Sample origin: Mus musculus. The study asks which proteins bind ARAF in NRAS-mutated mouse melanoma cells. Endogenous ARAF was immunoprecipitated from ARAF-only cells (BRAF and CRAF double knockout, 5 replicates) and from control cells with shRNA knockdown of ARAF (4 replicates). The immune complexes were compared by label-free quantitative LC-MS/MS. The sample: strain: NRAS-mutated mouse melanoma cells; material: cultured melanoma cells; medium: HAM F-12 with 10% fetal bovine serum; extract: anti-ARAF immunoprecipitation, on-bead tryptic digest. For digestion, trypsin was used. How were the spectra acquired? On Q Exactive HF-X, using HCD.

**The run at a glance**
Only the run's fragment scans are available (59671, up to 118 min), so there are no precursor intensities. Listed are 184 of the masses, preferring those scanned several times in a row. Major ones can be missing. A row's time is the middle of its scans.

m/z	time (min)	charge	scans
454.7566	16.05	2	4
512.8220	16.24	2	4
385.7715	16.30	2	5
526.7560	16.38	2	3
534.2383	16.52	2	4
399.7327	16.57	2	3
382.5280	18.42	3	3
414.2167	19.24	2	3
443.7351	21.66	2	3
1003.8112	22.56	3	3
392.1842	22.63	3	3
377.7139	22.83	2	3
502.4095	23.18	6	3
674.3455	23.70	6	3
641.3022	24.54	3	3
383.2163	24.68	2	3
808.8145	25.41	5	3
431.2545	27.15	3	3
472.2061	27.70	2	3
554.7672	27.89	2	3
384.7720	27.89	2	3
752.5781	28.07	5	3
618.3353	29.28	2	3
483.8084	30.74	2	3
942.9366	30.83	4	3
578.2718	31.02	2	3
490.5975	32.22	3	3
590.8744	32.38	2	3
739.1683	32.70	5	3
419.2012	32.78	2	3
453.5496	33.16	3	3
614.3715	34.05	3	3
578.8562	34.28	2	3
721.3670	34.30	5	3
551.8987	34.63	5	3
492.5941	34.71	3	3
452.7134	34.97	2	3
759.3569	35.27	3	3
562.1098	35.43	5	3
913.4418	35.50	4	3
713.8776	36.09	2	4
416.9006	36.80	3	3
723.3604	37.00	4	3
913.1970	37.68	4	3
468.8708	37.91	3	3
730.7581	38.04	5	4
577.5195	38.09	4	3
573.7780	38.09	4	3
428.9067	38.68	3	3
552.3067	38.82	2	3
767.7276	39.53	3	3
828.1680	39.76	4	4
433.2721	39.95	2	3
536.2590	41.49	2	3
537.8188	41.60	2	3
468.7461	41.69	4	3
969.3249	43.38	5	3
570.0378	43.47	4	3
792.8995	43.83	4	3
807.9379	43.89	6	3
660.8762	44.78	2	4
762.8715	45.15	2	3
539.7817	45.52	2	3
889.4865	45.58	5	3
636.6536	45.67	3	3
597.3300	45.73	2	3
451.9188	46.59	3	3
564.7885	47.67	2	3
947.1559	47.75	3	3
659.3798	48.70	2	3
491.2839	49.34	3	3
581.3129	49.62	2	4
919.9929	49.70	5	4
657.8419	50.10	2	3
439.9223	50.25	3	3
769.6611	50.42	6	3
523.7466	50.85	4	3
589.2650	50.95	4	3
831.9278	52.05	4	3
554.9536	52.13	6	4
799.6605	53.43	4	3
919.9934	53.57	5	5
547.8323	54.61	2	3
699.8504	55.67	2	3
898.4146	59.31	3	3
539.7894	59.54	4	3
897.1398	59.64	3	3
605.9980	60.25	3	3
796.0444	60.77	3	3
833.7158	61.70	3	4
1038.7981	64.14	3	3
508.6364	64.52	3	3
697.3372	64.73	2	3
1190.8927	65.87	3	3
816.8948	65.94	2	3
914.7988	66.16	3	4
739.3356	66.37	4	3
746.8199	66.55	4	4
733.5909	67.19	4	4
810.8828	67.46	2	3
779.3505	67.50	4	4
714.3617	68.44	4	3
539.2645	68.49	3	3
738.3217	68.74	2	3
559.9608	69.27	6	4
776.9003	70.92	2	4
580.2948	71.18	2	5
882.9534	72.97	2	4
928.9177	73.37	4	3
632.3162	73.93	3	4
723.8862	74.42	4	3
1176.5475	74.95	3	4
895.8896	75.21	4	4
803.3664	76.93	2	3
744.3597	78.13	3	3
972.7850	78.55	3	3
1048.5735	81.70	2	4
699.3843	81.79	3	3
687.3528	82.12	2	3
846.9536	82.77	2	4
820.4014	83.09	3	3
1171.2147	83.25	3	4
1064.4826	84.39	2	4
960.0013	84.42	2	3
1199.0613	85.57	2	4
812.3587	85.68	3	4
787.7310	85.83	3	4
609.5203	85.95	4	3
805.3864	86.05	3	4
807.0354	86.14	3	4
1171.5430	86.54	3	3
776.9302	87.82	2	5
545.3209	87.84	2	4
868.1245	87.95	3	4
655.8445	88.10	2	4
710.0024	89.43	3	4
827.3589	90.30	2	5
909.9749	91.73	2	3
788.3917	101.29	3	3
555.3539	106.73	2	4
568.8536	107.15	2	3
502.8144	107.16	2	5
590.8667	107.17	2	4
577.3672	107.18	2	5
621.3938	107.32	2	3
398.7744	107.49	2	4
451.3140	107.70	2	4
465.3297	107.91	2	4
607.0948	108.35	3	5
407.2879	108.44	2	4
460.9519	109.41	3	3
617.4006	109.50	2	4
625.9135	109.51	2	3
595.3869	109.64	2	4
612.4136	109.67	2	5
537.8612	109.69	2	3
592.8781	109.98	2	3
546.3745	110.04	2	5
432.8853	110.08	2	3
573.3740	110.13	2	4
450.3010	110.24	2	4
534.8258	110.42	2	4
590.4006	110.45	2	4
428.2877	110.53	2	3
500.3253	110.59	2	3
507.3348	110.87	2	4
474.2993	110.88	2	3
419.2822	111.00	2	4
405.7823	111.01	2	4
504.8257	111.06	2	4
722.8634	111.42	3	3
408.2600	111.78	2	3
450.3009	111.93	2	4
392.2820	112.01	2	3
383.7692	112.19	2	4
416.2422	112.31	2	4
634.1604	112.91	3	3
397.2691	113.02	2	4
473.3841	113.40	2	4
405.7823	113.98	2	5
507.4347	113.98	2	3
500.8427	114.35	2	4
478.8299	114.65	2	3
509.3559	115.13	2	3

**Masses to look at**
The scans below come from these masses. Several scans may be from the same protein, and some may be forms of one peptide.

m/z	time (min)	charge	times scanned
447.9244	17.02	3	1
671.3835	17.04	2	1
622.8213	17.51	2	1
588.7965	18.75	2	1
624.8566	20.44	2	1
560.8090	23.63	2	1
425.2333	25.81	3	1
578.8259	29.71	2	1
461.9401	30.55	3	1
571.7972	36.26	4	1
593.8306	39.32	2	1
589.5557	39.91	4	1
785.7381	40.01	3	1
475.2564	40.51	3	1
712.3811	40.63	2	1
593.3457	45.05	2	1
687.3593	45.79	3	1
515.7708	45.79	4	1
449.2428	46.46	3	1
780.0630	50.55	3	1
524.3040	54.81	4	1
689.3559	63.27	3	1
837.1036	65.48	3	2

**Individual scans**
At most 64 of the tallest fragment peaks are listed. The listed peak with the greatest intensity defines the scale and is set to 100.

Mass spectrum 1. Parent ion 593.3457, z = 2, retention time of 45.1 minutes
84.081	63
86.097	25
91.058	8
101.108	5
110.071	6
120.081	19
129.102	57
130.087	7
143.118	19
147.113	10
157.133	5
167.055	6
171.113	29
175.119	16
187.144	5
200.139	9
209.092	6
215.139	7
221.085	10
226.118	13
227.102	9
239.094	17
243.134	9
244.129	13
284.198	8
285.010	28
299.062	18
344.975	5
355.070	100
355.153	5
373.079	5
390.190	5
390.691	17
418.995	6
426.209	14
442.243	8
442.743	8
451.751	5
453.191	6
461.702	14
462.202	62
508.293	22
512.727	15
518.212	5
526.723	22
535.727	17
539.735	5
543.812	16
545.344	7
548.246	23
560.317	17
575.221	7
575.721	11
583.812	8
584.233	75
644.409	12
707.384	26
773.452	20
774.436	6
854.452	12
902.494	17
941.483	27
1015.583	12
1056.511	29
Identified fragments: y1 at 147.113, y4 at 545.344, y5 at 644.409, y6 at 773.452, y7 at 902.494, y7++ at 451.751, y8 at 1015.583, y8++ at 508.293, y9++ at 543.812, b2 at 171.113, b3 at 284.198, y1-H2O at 129.102, y1-NH3 at 130.087, y7-H2O++ at 442.743, a2 at 143.118, Imm-K-NH3 at 84.081, Imm-L/I at 86.097, Imm-K at 101.108
First choice: VALEEVERLK (confident)
From: Plectin (Plec, Q9QXS1)
Another precursor seems to contribute: KDSFFSNIAR (2+), giving y1 at 175.119, b2 at 244.129, y5 at 560.317, y6 at 707.384, y7 at 854.452, y8 at 941.483, y9 at 1056.511

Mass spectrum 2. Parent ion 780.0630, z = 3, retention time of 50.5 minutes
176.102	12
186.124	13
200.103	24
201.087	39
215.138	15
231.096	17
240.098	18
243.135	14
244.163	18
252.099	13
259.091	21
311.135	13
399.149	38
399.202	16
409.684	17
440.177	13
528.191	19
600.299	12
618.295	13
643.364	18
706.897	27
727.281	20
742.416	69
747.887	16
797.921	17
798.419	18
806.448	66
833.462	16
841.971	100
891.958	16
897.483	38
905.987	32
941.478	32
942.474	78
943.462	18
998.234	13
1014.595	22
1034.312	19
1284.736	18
Identified fragments: y9 at 1014.595, y12 at 1284.736, y13++ at 706.897, y14++ at 742.416, y15++ at 806.448, y16++ at 841.971, y17++ at 905.987, b4 at 399.149, b5 at 528.191, b7 at 727.281, y15-NH3++ at 797.921, y16-NH3++ at 833.462, y17-NH3++ at 897.483, b3-H2O at 252.099, int. QA at 200.103, int. AE at 201.087, int. EE-CO at 231.096, int. EE at 259.091, y15-NH3++ M+1 at 798.419
First choice: [-17.0265]-QSAEEQAQAQAQAQAAAEKLRK (fairly confident)
From: Plectin (Plec, Q9QXS1)

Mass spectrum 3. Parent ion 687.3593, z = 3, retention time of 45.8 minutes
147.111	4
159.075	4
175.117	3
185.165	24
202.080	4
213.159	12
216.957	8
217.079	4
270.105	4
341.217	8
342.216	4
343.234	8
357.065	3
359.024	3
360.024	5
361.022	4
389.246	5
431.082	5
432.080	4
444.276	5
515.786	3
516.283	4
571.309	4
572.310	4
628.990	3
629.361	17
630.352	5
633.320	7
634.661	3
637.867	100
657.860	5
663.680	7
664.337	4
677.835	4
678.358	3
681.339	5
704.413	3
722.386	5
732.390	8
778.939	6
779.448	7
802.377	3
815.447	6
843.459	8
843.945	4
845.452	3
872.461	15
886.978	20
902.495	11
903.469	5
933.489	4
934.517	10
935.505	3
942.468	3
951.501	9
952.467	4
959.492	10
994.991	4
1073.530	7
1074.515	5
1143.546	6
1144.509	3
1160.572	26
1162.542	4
Identified fragments: y1 at 175.117, y3 at 389.246, y5 at 633.320, y6 at 732.390, y8 at 902.495, y12++ at 722.386, y13++ at 778.939, y14++ at 843.459, y15++ at 886.978, y16++ at 951.501, y17+++ at 663.680, b2 at 159.075, y10-NH3++ at 571.309, b3-H2O at 270.105
First choice: ASESELERQKGLVEDTLR (confident)
From: Plectin (Plec, Q9QXS1)

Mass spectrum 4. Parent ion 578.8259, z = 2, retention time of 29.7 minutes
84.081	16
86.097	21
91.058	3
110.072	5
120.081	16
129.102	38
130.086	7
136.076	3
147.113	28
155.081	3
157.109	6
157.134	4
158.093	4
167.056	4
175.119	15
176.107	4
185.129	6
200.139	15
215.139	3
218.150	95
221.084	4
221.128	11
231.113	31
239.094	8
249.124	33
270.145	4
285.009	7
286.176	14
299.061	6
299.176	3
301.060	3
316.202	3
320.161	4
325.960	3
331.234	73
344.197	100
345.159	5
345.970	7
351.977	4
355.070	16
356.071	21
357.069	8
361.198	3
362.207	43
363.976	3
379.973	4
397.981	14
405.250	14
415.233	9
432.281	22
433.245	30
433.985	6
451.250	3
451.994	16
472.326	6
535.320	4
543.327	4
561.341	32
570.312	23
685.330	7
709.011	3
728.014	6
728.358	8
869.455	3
Identified fragments: y1 at 175.119, y4 at 472.326, b6 at 685.330, b8 at 869.455, y1-H2O at 157.109, y1-NH3 at 158.093, parent-NH3++ at 570.312, Imm-L/I at 86.097
First choice: RQAEAELALR (fairly confident)
From: Plectin (Plec, Q9QXS1)

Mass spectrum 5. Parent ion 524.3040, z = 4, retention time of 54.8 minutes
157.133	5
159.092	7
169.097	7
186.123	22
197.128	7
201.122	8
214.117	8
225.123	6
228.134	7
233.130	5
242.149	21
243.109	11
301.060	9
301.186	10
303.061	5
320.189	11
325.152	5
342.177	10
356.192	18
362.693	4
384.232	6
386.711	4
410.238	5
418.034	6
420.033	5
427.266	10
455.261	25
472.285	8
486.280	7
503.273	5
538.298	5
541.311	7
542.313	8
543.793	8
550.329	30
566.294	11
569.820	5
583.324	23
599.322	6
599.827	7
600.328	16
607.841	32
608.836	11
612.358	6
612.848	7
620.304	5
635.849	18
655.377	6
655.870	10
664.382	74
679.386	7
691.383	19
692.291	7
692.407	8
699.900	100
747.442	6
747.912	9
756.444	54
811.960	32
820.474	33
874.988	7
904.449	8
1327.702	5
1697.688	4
Identified fragments: y8++ at 550.329, y9++ at 607.841, y10++ at 664.382, y11++ at 699.900, y12++ at 756.444, y13++ at 820.474, b2 at 242.149, b3 at 356.192, b4 at 455.261, b5 at 583.324, y9-NH3++ at 599.322, y10-H2O++ at 655.377, y10-NH3++ at 655.870, y11-NH3++ at 691.383, y12-H2O++ at 747.442, y13-NH3++ at 811.960, b2-NH3 at 225.123, b5-NH3 at 566.294, a4 at 427.266, int. NV-CO at 186.123, int. NV at 214.117, int. VQ at 228.134, int. QN at 243.109, int. QNV at 342.177, y9-NH3++ M+1 at 599.827
First choice: LQNVQIALDYLRHRQVK (confident)
From: Plectin (Plec, Q9QXS1)

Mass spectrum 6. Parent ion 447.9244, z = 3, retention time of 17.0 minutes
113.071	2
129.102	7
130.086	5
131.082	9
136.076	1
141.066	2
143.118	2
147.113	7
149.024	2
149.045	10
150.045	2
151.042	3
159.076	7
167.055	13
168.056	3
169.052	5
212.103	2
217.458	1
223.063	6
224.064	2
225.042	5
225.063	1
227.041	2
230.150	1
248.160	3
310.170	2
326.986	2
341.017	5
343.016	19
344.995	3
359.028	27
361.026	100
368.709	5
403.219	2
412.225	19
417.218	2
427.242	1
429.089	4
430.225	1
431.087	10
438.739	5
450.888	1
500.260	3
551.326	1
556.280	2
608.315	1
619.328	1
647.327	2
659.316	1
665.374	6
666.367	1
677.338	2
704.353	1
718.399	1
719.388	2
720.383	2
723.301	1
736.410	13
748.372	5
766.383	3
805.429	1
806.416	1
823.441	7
Identified fragments: y1 at 147.113, b4 at 427.242, b5 at 556.280, y1-H2O at 129.102, y1-NH3 at 130.086
First choice: RAQAEQAALKQK (fairly confident)
From: Plectin (Plec, Q9QXS1)

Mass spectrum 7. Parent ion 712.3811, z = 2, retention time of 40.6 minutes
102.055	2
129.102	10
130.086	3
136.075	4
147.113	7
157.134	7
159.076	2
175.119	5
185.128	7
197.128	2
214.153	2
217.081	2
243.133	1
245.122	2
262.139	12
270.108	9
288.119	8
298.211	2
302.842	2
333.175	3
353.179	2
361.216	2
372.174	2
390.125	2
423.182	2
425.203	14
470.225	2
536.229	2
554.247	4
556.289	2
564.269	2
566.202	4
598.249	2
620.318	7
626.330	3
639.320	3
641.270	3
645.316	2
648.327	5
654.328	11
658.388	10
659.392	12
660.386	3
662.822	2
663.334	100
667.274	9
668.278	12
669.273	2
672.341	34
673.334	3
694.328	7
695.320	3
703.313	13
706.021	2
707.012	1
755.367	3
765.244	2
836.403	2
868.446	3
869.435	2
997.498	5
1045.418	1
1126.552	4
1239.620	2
Identified fragments: y1 at 147.113, y3 at 333.175, y4 at 470.225, y5 at 626.330, y6 at 755.367, y7 at 868.446, y8 at 997.498, y9 at 1126.552, y10 at 1239.620, y10++ at 620.318, b2 at 185.128, b3 at 298.211, b5 at 556.289, b11++ at 639.320, y1-H2O at 129.102, y1-NH3 at 130.086, a2 at 157.134, Imm-E at 102.055
First choice: ALLEEIERHGEK (fairly confident)
From: Plectin (Plec, Q9QXS1)

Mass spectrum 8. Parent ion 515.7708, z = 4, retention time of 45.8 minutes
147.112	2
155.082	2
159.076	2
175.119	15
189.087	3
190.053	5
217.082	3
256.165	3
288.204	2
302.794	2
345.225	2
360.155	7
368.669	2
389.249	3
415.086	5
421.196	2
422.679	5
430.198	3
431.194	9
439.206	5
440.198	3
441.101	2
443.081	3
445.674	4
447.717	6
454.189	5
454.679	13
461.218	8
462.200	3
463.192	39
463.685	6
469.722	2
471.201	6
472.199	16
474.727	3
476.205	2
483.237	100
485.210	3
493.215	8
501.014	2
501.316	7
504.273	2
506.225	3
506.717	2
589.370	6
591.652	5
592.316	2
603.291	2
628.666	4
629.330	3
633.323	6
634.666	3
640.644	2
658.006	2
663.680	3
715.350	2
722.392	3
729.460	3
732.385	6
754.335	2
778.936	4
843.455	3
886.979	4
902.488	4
Same neutral mass as scan 3, at another charge and at about the same time. The peaks in common include that scan's y5, y6, y8, y12++, y13++, y14++, y15++ and y17+++.
Identified fragments: y1 at 175.119, y2 at 288.204, y3 at 389.249, y4 at 504.273, y5 at 633.323, y6 at 732.385, y8 at 902.488, y12++ at 722.392, y13++ at 778.936, y14++ at 843.455, y15++ at 886.979, y15+++ at 591.652, y16+++ at 634.666, y17+++ at 663.680, b2 at 159.076, b17+++ at 629.330, y6-NH3 at 715.350
First choice: ASESELERQKGLVEDTLR (confident)
From: Plectin (Plec, Q9QXS1)

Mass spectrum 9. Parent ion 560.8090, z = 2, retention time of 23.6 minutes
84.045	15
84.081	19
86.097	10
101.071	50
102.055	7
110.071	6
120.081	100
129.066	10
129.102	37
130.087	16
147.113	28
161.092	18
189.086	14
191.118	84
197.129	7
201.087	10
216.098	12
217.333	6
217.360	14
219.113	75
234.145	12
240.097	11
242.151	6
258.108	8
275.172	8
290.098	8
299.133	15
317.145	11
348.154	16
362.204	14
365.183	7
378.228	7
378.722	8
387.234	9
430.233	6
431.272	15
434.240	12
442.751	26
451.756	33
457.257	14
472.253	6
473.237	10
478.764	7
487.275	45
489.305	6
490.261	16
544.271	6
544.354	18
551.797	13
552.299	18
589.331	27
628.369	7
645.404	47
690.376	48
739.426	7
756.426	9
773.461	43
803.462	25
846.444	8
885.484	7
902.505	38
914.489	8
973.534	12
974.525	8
Identified fragments: y1 at 147.113, y2 at 275.172, y3 at 431.272, y4 at 544.354, y5 at 645.404, y6 at 773.461, y6++ at 387.234, y7 at 902.505, y7++ at 451.756, y8 at 973.534, y8++ at 487.275, b2 at 219.113, b3 at 348.154, b7 at 846.444, y1-H2O at 129.102, y1-NH3 at 130.087, y6-H2O++ at 378.228, y6-NH3++ at 378.722, y7-NH3 at 885.484, y7-H2O++ at 442.751, y8-NH3++ at 478.764, a2 at 191.118, parent-H2O++ at 551.797, parent-NH3++ at 552.299, int. AE at 201.087, int. EQ-H2O at 240.097, int. EQ at 258.108, Imm-E-H2O at 84.045, Imm-K-NH3 at 84.081, Imm-L/I at 86.097, Imm-Q at 101.071, Imm-E at 102.055, Imm-F at 120.081
First choice: FAEQTLRQK (confident)
From: Plectin (Plec, Q9QXS1)

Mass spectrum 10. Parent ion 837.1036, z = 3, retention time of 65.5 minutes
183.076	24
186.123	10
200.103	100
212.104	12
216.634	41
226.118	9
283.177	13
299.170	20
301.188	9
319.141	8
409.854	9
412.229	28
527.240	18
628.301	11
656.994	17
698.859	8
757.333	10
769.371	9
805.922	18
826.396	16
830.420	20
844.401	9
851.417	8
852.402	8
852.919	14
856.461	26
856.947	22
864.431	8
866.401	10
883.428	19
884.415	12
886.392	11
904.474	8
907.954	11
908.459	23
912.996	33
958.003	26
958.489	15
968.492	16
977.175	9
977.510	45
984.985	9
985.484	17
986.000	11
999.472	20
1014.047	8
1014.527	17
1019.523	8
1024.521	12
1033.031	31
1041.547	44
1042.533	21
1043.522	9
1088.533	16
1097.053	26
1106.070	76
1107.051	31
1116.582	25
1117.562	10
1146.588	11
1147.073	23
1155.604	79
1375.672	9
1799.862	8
Identified fragments: y3 at 412.229, y5 at 628.301, y6 at 757.333, y7 at 886.392, y8 at 999.472, y11++ at 698.859, y13++ at 805.922, y14++ at 856.461, y15++ at 912.996, y16++ at 977.510, y17++ at 1041.547, y18++ at 1106.070, y19++ at 1155.604, b2 at 200.103, b3 at 299.170, y15-NH3++ at 904.474, y16-H2O++ at 968.492, y17-NH3++ at 1033.031, y18-H2O++ at 1097.053, y19-H2O++ at 1146.588, y19-NH3++ at 1147.073, b2-NH3 at 183.076
First choice: AQVEQELTTLRLQLEETDHQK (confident)
From: Plectin (Plec, Q9QXS1)

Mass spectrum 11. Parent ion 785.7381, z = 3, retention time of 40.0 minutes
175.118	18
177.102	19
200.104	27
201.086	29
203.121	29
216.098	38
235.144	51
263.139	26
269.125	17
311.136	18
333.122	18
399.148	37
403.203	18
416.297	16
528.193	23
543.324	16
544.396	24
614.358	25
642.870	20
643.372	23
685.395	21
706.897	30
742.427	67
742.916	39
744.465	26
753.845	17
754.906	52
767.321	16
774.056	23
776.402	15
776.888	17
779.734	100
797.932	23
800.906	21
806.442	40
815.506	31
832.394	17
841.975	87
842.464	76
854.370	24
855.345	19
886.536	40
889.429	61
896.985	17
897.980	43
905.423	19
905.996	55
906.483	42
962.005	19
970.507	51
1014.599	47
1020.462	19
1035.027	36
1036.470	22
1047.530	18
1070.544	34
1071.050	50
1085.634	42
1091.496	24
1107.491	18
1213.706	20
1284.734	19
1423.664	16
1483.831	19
Against scan 2, the neutral mass is about 17.03 Da heavier. Recurring here: that scan's y9, y12, y13++, y14++, y15++, y16++ and y17++.
Identified fragments: y3 at 416.297, y4 at 544.396, y6 at 744.465, y7 at 815.506, y8 at 886.536, y9 at 1014.599, y10 at 1085.634, y10++ at 543.324, y11 at 1213.706, y12 at 1284.734, y12++ at 642.870, y13++ at 706.897, y14 at 1483.831, y14++ at 742.427, y15++ at 806.442, y16++ at 841.975, y17++ at 905.996, y18++ at 970.507, y19++ at 1035.027, y20++ at 1070.544, b2 at 216.098, y15-NH3++ at 797.932, y17-H2O++ at 896.985, y18-NH3++ at 962.005, b3-H2O at 269.125, b4-NH3 at 399.148, b5-NH3 at 528.193, b8-H2O at 854.370, b8-NH3 at 855.345, parent-H2O+++ at 779.734, int. QA at 200.104, int. AE at 201.086, y12++ M+1 at 643.372, y20++ M+1 at 1071.050
First choice: QSAEEQAQAQAQAQAAAEKLRK (confident)
From: Plectin (Plec, Q9QXS1)

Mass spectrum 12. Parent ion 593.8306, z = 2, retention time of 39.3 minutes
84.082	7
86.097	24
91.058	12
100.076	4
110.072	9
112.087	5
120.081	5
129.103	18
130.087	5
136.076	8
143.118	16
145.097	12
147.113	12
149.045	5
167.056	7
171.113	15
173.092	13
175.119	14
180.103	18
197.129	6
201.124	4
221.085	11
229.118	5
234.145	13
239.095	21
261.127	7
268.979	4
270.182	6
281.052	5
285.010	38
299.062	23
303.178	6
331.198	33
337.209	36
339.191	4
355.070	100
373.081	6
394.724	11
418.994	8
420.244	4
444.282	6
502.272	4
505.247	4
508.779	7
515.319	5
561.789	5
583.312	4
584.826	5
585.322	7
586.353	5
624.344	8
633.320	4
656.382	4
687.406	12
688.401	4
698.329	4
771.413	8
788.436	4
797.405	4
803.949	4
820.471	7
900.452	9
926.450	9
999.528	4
Identified fragments: y1 at 175.119, y2 at 303.178, y5++ at 337.209, y6 at 788.436, y6++ at 394.724, y8++ at 508.779, b2 at 171.113, b3 at 270.182, y5-NH3 at 656.382, y6-NH3 at 771.413, y7-NH3 at 900.452, y8-NH3 at 999.528, a2 at 143.118, parent-H2O++ at 584.826, parent-NH3++ at 585.322, Imm-L/I at 86.097, Imm-R-NH3 at 112.087
First choice: GLVEDTLRQR (confident)
From: Plectin (Plec, Q9QXS1)
Another precursor seems to contribute: ATPRPTPVNSATAALPSK (3+), giving y1 at 147.113, b2 at 173.092, y2 at 234.145, y3 at 331.198, y4 at 444.282, y5 at 515.319, y6 at 586.353, b6 at 624.344, y7 at 687.406, b8 at 820.471

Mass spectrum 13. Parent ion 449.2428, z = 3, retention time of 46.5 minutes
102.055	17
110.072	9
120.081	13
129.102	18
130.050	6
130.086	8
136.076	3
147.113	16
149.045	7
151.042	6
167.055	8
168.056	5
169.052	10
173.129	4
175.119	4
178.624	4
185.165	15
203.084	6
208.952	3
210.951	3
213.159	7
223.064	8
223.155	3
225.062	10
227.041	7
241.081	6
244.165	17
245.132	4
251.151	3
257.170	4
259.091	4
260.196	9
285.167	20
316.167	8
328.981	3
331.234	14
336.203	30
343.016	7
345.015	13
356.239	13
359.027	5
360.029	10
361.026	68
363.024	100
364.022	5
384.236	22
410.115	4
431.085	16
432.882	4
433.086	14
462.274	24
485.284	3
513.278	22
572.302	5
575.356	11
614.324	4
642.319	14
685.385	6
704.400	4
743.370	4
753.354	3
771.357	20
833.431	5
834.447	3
Identified fragments: y1 at 147.113, y2 at 260.196, y3 at 331.234, y4 at 462.274, y5 at 575.356, y6 at 704.400, b2 at 285.167, b3 at 384.236, b4 at 513.278, b5 at 642.319, b6 at 771.357, y1-H2O at 129.102, y1-NH3 at 130.086, b6-H2O at 753.354, a2 at 257.170, a3 at 356.239, a4 at 485.284, a5 at 614.324, a6 at 743.370, int. IMA at 316.167, Imm-E at 102.055
First choice: RQVEEEIMALK (confident)
From: Plectin (Plec, Q9QXS1)

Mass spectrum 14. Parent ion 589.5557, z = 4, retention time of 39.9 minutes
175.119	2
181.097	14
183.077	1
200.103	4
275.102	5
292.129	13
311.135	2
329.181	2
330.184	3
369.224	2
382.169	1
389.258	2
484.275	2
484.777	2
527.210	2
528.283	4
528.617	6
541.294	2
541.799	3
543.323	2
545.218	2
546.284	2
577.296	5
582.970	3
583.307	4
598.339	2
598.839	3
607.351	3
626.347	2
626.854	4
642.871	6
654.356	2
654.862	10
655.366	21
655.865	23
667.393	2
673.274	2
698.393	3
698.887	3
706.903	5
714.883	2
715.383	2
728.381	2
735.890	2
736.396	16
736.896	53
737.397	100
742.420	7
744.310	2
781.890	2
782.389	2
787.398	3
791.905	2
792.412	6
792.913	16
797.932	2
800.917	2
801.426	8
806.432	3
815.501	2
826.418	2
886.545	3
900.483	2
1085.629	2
Same neutral mass as scan 11, at another charge and at about the same time. Recurring here: scan 11's y7, y8, y10, y10++, y12++, y13++ and y14++.
Identified fragments: y7 at 815.501, y8 at 886.545, y10 at 1085.629, y10++ at 543.323, y11++ at 607.351, y12++ at 642.871, y13++ at 706.903, y14++ at 742.420, b5 at 545.218, b6 at 673.274, b7 at 744.310, y11-H2O++ at 598.339, y11-NH3++ at 598.839, y13-NH3++ at 698.393, y15-NH3++ at 797.932, b5-H2O at 527.210
First choice: QSAEEQAQAQAQAQAAAEKLRK (fairly confident)
From: Plectin (Plec, Q9QXS1)

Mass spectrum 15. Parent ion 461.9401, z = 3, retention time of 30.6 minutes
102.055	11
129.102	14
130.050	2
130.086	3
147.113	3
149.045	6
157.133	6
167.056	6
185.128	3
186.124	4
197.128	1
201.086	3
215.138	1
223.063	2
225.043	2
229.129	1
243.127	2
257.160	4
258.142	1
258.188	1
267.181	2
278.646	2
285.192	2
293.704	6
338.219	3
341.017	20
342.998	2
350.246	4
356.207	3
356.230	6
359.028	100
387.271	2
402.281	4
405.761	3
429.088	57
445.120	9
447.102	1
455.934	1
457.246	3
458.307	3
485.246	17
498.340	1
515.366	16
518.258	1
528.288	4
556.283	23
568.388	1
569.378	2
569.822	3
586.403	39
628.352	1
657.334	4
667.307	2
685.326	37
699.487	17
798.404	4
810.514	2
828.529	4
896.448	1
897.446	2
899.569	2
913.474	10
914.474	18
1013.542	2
Relative to scan 4, the neutral mass is about 227.16 Da heavier. Recurring here: scan 4's b6. Shifted by that mass: that scan's y1 to 402.281 (y3 here), y4 to 699.487 (y6 here).
Identified fragments: y1 at 147.113, y3 at 402.281, y4 at 515.366, y4++ at 258.188, y5 at 586.403, y5++ at 293.704, y6 at 699.487, y6++ at 350.246, y7 at 828.529, y8 at 899.569, b3 at 356.207, b4 at 485.246, b4++ at 243.127, b5 at 556.283, b5++ at 278.646, b6 at 685.326, b7 at 798.404, b10++ at 569.822, y1-H2O at 129.102, y1-NH3 at 130.086, y4-NH3 at 498.340, y5-NH3 at 569.378, y5-NH3++ at 285.192, y7-H2O at 810.514, y7-H2O++ at 405.761, a5 at 528.288, a6 at 657.334, parent-H2O+++ at 455.934, Imm-E at 102.055
First choice: RQAEAELALRVK (confident)
From: Plectin (Plec, Q9QXS1)

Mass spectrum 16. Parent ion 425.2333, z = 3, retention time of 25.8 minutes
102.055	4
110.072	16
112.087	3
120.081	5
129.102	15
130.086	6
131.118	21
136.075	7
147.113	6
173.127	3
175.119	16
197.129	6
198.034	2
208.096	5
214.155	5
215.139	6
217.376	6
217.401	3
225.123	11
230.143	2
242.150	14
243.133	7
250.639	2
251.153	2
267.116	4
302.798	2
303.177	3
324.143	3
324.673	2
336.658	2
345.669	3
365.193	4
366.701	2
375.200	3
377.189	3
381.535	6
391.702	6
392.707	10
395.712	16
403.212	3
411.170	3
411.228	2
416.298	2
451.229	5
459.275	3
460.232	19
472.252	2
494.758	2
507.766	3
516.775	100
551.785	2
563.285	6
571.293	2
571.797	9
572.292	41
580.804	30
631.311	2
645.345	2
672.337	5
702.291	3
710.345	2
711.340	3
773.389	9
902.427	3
Identified fragments: y1 at 175.119, y2 at 303.177, y3 at 459.275, y3++ at 230.143, y6++ at 395.712, y7++ at 460.232, y8++ at 516.775, y9++ at 580.804, b2 at 242.150, y4-NH3 at 571.293, y5-NH3 at 672.337, y6-NH3 at 773.389, y7-NH3 at 902.427, y7-H2O++ at 451.229, y8-H2O++ at 507.766, y9-H2O++ at 571.797, y9-NH3++ at 572.292, b2-NH3 at 225.123, a2 at 214.155, int. LE-CO at 215.139, int. LE at 243.133, Imm-E at 102.055, Imm-R-NH3 at 112.087
First choice: LQLETTERQR (confident)
From: Plectin (Plec, Q9QXS1)

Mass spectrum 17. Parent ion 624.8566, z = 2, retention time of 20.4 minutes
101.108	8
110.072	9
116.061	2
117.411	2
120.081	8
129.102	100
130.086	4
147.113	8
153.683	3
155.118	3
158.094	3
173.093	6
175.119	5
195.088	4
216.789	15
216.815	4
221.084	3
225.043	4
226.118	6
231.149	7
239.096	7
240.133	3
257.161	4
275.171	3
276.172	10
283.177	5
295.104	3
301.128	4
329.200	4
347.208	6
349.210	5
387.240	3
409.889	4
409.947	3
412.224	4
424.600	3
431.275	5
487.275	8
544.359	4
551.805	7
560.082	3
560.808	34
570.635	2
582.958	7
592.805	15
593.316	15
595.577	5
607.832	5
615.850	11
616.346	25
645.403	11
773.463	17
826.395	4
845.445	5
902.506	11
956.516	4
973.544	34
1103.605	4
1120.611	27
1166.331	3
Compared with scan 9, this peptide measures about 128.10 Da heavier. Recurring here: scan 9's y3, y4, y5, y6, y6++, y7, y8 and y8++. Shifted by that mass: scan 9's b2 to 347.208 (b3 here).
Identified fragments: y1 at 147.113, y2 at 275.171, y3 at 431.275, y4 at 544.359, y5 at 645.403, y6 at 773.463, y6++ at 387.240, y7 at 902.506, y8 at 973.544, y8++ at 487.275, y9 at 1120.611, y9++ at 560.808, b2 at 276.172, b3 at 347.208, b9++ at 551.805, y1-H2O at 129.102, y1-NH3 at 130.086, y2-H2O at 257.161, b3-H2O at 329.200, a1 at 101.108, parent-H2O++ at 615.850, parent-NH3++ at 616.346, Imm-F at 120.081
First choice: KFAEQTLRQK (confident)
From: Plectin (Plec, Q9QXS1)

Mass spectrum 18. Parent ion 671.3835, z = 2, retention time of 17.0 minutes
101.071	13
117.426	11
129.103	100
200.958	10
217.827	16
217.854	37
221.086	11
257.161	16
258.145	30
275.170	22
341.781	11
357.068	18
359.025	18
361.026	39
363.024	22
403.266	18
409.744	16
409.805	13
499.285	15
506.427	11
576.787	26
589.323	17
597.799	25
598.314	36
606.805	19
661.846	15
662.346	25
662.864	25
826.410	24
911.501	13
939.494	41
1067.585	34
Identified fragments: y2 at 275.170, y3 at 403.266, b8 at 826.410, b9 at 939.494, b10 at 1067.585, y1-H2O at 129.103, y2-H2O at 257.161, y2-NH3 at 258.145, b11-H2O++ at 589.323, a9 at 911.501, parent-NH3++ at 662.864, Imm-Q at 101.071
First choice: RAQAEQAALKQK (fairly confident)
From: Plectin (Plec, Q9QXS1)

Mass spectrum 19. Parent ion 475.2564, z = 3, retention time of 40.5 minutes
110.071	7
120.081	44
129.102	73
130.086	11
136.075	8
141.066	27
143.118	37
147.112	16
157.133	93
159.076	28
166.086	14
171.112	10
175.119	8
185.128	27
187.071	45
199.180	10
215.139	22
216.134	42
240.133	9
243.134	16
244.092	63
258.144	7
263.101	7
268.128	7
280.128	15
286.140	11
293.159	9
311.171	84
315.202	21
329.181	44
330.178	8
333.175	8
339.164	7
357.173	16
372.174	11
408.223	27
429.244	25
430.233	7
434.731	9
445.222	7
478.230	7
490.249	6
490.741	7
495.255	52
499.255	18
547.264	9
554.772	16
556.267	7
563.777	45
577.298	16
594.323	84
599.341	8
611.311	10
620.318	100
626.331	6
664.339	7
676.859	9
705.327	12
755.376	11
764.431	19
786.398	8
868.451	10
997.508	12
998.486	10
Same neutral mass as scan 7, at another charge and at about the same time. The peaks in common include that scan's b2, y1, y3, y5, y6, y7, y8 and y10++.
Identified fragments: y1 at 147.112, y3 at 333.175, y5 at 626.331, y6 at 755.376, y7 at 868.451, y7++ at 434.731, y8 at 997.508, y8++ at 499.255, y9++ at 563.777, y10++ at 620.318, y11++ at 676.859, b2 at 185.128, y1-H2O at 129.102, y1-NH3 at 130.086, y2-H2O at 258.144, y8-H2O++ at 490.249, y8-NH3++ at 490.741, y9-H2O++ at 554.772, y10-H2O++ at 611.311, a2 at 157.133, int. LEE at 372.174, Imm-H at 110.071
First choice: ALLEEIERHGEK (confident)
From: Plectin (Plec, Q9QXS1)

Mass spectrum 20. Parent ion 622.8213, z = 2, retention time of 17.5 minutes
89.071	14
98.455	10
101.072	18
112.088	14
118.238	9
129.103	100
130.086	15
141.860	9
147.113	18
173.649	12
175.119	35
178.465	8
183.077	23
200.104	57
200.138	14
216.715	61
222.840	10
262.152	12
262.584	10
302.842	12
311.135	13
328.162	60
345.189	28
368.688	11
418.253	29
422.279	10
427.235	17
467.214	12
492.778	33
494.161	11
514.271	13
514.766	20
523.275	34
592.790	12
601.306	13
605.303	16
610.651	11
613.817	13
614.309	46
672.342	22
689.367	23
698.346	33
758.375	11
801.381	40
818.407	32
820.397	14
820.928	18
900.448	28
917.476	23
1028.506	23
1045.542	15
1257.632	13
Identified fragments: y1 at 175.119, y2 at 262.152, y3 at 418.253, y6 at 689.367, y6++ at 345.189, y7 at 818.407, y8 at 917.476, y9 at 1045.542, y9++ at 523.275, b2 at 200.104, b3 at 328.162, b4 at 427.235, b7 at 698.346, y5-NH3 at 601.306, y6-NH3 at 672.342, y7-NH3 at 801.381, y8-NH3 at 900.448, y9-NH3 at 1028.506, y9-H2O++ at 514.271, y9-NH3++ at 514.766, b2-NH3 at 183.077, b3-NH3 at 311.135, parent-H2O++ at 613.817, parent-NH3++ at 614.309, Imm-Q at 101.072, Imm-R-NH3 at 112.088
First choice: AQQVEAAERSR (confident)
From: Plectin (Plec, Q9QXS1)

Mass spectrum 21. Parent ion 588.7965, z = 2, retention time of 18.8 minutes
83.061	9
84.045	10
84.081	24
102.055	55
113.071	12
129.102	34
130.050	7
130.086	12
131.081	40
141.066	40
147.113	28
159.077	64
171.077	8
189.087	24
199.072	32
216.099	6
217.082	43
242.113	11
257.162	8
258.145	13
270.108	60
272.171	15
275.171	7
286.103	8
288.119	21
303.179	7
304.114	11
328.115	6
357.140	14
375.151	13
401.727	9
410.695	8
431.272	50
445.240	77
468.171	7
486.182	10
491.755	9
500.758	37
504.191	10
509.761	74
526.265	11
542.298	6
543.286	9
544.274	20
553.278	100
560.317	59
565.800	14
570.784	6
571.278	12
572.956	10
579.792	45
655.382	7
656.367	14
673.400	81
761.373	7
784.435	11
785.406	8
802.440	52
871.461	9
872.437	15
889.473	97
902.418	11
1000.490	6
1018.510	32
Against scan 8, this peptide measures about 883.48 Da lighter. Shared peaks include scan 8's b2. Shifted by that mass, divided by the ion's charge: scan 8's y14++ to 401.727 (y6++ here), y15++ to 445.240 (y7++ here).
Identified fragments: y1 at 147.113, y2 at 275.171, y3 at 431.272, y4 at 560.317, y5 at 673.400, y6 at 802.440, y6++ at 401.727, y7 at 889.473, y7++ at 445.240, y8 at 1018.510, y8++ at 509.761, y9++ at 553.278, b2 at 159.077, b3 at 288.119, b4 at 375.151, b5 at 504.191, b8 at 902.418, y1-H2O at 129.102, y1-NH3 at 130.086, y2-H2O at 257.162, y2-NH3 at 258.145, y4-NH3 at 543.286, y5-H2O at 655.382, y5-NH3 at 656.367, y6-H2O at 784.435, y7-H2O at 871.461, y8-H2O++ at 500.758, y9-H2O++ at 544.274, b2-H2O at 141.066, b3-H2O at 270.108, b4-H2O at 357.140, b5-H2O at 486.182, a2 at 131.081, parent-H2O++ at 579.792, int. SE-CO at 189.087, int. SE-H2O at 199.072, int. SE at 217.082, int. SES-H2O at 286.103, int. SES at 304.114, Imm-E-H2O at 84.045, Imm-K-NH3 at 84.081, Imm-E at 102.055
First choice: ASESELERQK (confident)
From: Plectin (Plec, Q9QXS1)

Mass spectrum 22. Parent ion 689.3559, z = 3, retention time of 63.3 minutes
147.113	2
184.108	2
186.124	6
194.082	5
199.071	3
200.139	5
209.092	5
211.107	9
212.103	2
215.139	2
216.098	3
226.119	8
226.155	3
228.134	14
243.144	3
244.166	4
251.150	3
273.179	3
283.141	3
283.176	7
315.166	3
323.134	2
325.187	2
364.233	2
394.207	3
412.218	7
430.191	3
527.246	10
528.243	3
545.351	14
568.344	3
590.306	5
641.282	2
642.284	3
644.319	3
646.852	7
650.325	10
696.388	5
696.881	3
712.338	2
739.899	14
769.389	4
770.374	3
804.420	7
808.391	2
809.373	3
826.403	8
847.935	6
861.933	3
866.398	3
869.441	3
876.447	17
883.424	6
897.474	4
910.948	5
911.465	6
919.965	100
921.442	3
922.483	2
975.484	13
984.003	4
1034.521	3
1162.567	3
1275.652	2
Identified fragments: y4 at 545.351, y4++ at 273.179, y9++ at 590.306, y10++ at 646.852, y11++ at 696.388, y12++ at 739.899, y13++ at 804.420, y14++ at 847.935, y15++ at 876.447, y16++ at 919.965, y17++ at 984.003, b2 at 228.134, b3 at 315.166, y8-NH3 at 1034.521, y9-NH3 at 1162.567, y10-NH3 at 1275.652, y16-H2O++ at 910.948, y16-NH3++ at 911.465, y17-NH3++ at 975.484, b2-NH3 at 211.107, b9-H2O at 869.441, a2 at 200.139, int. QS at 216.098
First choice: VQSGSESVIQEYVDLRTR (confident)
From: Plectin (Plec, Q9QXS1)

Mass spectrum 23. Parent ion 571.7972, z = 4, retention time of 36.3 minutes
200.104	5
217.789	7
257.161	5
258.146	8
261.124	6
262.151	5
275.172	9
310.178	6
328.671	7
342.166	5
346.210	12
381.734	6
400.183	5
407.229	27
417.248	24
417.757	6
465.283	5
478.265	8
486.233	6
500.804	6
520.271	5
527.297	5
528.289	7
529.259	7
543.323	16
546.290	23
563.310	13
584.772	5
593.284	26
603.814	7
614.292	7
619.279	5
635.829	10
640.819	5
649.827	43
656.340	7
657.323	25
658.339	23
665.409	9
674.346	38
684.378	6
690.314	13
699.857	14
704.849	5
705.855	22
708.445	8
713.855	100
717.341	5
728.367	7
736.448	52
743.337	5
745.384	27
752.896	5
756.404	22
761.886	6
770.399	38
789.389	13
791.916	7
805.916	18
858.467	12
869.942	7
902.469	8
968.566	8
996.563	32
Identified fragments: y2 at 275.172, y3 at 346.210, y4 at 417.248, y5 at 546.290, y6 at 674.346, y7 at 745.384, y8 at 858.467, b4 at 486.233, b5 at 614.292, b6 at 743.337, b9++ at 529.259, b10++ at 593.284, b11++ at 649.827, b12++ at 713.855, b13++ at 770.399, b14++ at 805.916, b15++ at 869.942, y2-H2O at 257.161, y2-NH3 at 258.146, y6-H2O at 656.340, y6-NH3 at 657.323, y6-H2O++ at 328.671, y7-NH3 at 728.367, b10-NH3++ at 584.772, b11-H2O++ at 640.819, b12-H2O++ at 704.849, b13-NH3++ at 761.886, int. AQ at 200.104, int. AQEA at 400.183
First choice: ERAEQESARQLQLAQEAAQK (confident)
From: Plectin (Plec, Q9QXS1)

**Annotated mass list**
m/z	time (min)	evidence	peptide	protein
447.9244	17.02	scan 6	RAQAEQAALKQK	Plec
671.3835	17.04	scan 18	RAQAEQAALKQK	Plec
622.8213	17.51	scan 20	AQQVEAAERSR	Plec
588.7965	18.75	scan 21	ASESELERQK	Plec
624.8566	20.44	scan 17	KFAEQTLRQK	Plec
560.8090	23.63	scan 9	FAEQTLRQK	Plec
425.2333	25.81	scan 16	LQLETTERQR	Plec
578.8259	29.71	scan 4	RQAEAELALR	Plec
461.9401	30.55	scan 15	RQAEAELALRVK	Plec
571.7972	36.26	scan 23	ERAEQESARQLQLAQEAAQK	Plec
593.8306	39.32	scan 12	GLVEDTLRQR	Plec
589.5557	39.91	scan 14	QSAEEQAQAQAQAQAAAEKLRK	Plec
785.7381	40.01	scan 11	QSAEEQAQAQAQAQAAAEKLRK	Plec
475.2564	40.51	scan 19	ALLEEIERHGEK	Plec
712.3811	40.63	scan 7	ALLEEIERHGEK	Plec
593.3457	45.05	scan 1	VALEEVERLK	Plec
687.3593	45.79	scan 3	ASESELERQKGLVEDTLR	Plec
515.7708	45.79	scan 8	ASESELERQKGLVEDTLR	Plec
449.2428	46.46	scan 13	RQVEEEIMALK	Plec
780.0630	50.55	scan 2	[-17.0265]-QSAEEQAQAQAQAQAAAEKLRK	Plec
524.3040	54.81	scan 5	LQNVQIALDYLRHRQVK	Plec
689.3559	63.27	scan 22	VQSGSESVIQEYVDLRTR	Plec
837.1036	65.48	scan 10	AQVEQELTTLRLQLEETDHQK	Plec

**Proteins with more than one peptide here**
- Scans 1, 2, 3, 4, 5, 6, 7, 8, 9, 10, 11, 12, 13, 14, 15, 16, 17, 18, 19, 20, 21, 22 and 23: 18 peptides of Plectin (Plec, Q9QXS1). These scans cover residues 248-264, 1398-1409, 1450-1467, 1582-1592, 1604-1613, 1656-1667, 2046-2076, 2151-2160, 2171-2190, 2264-2285, 2294-2305 and 2317-2347 of its 4691 residues.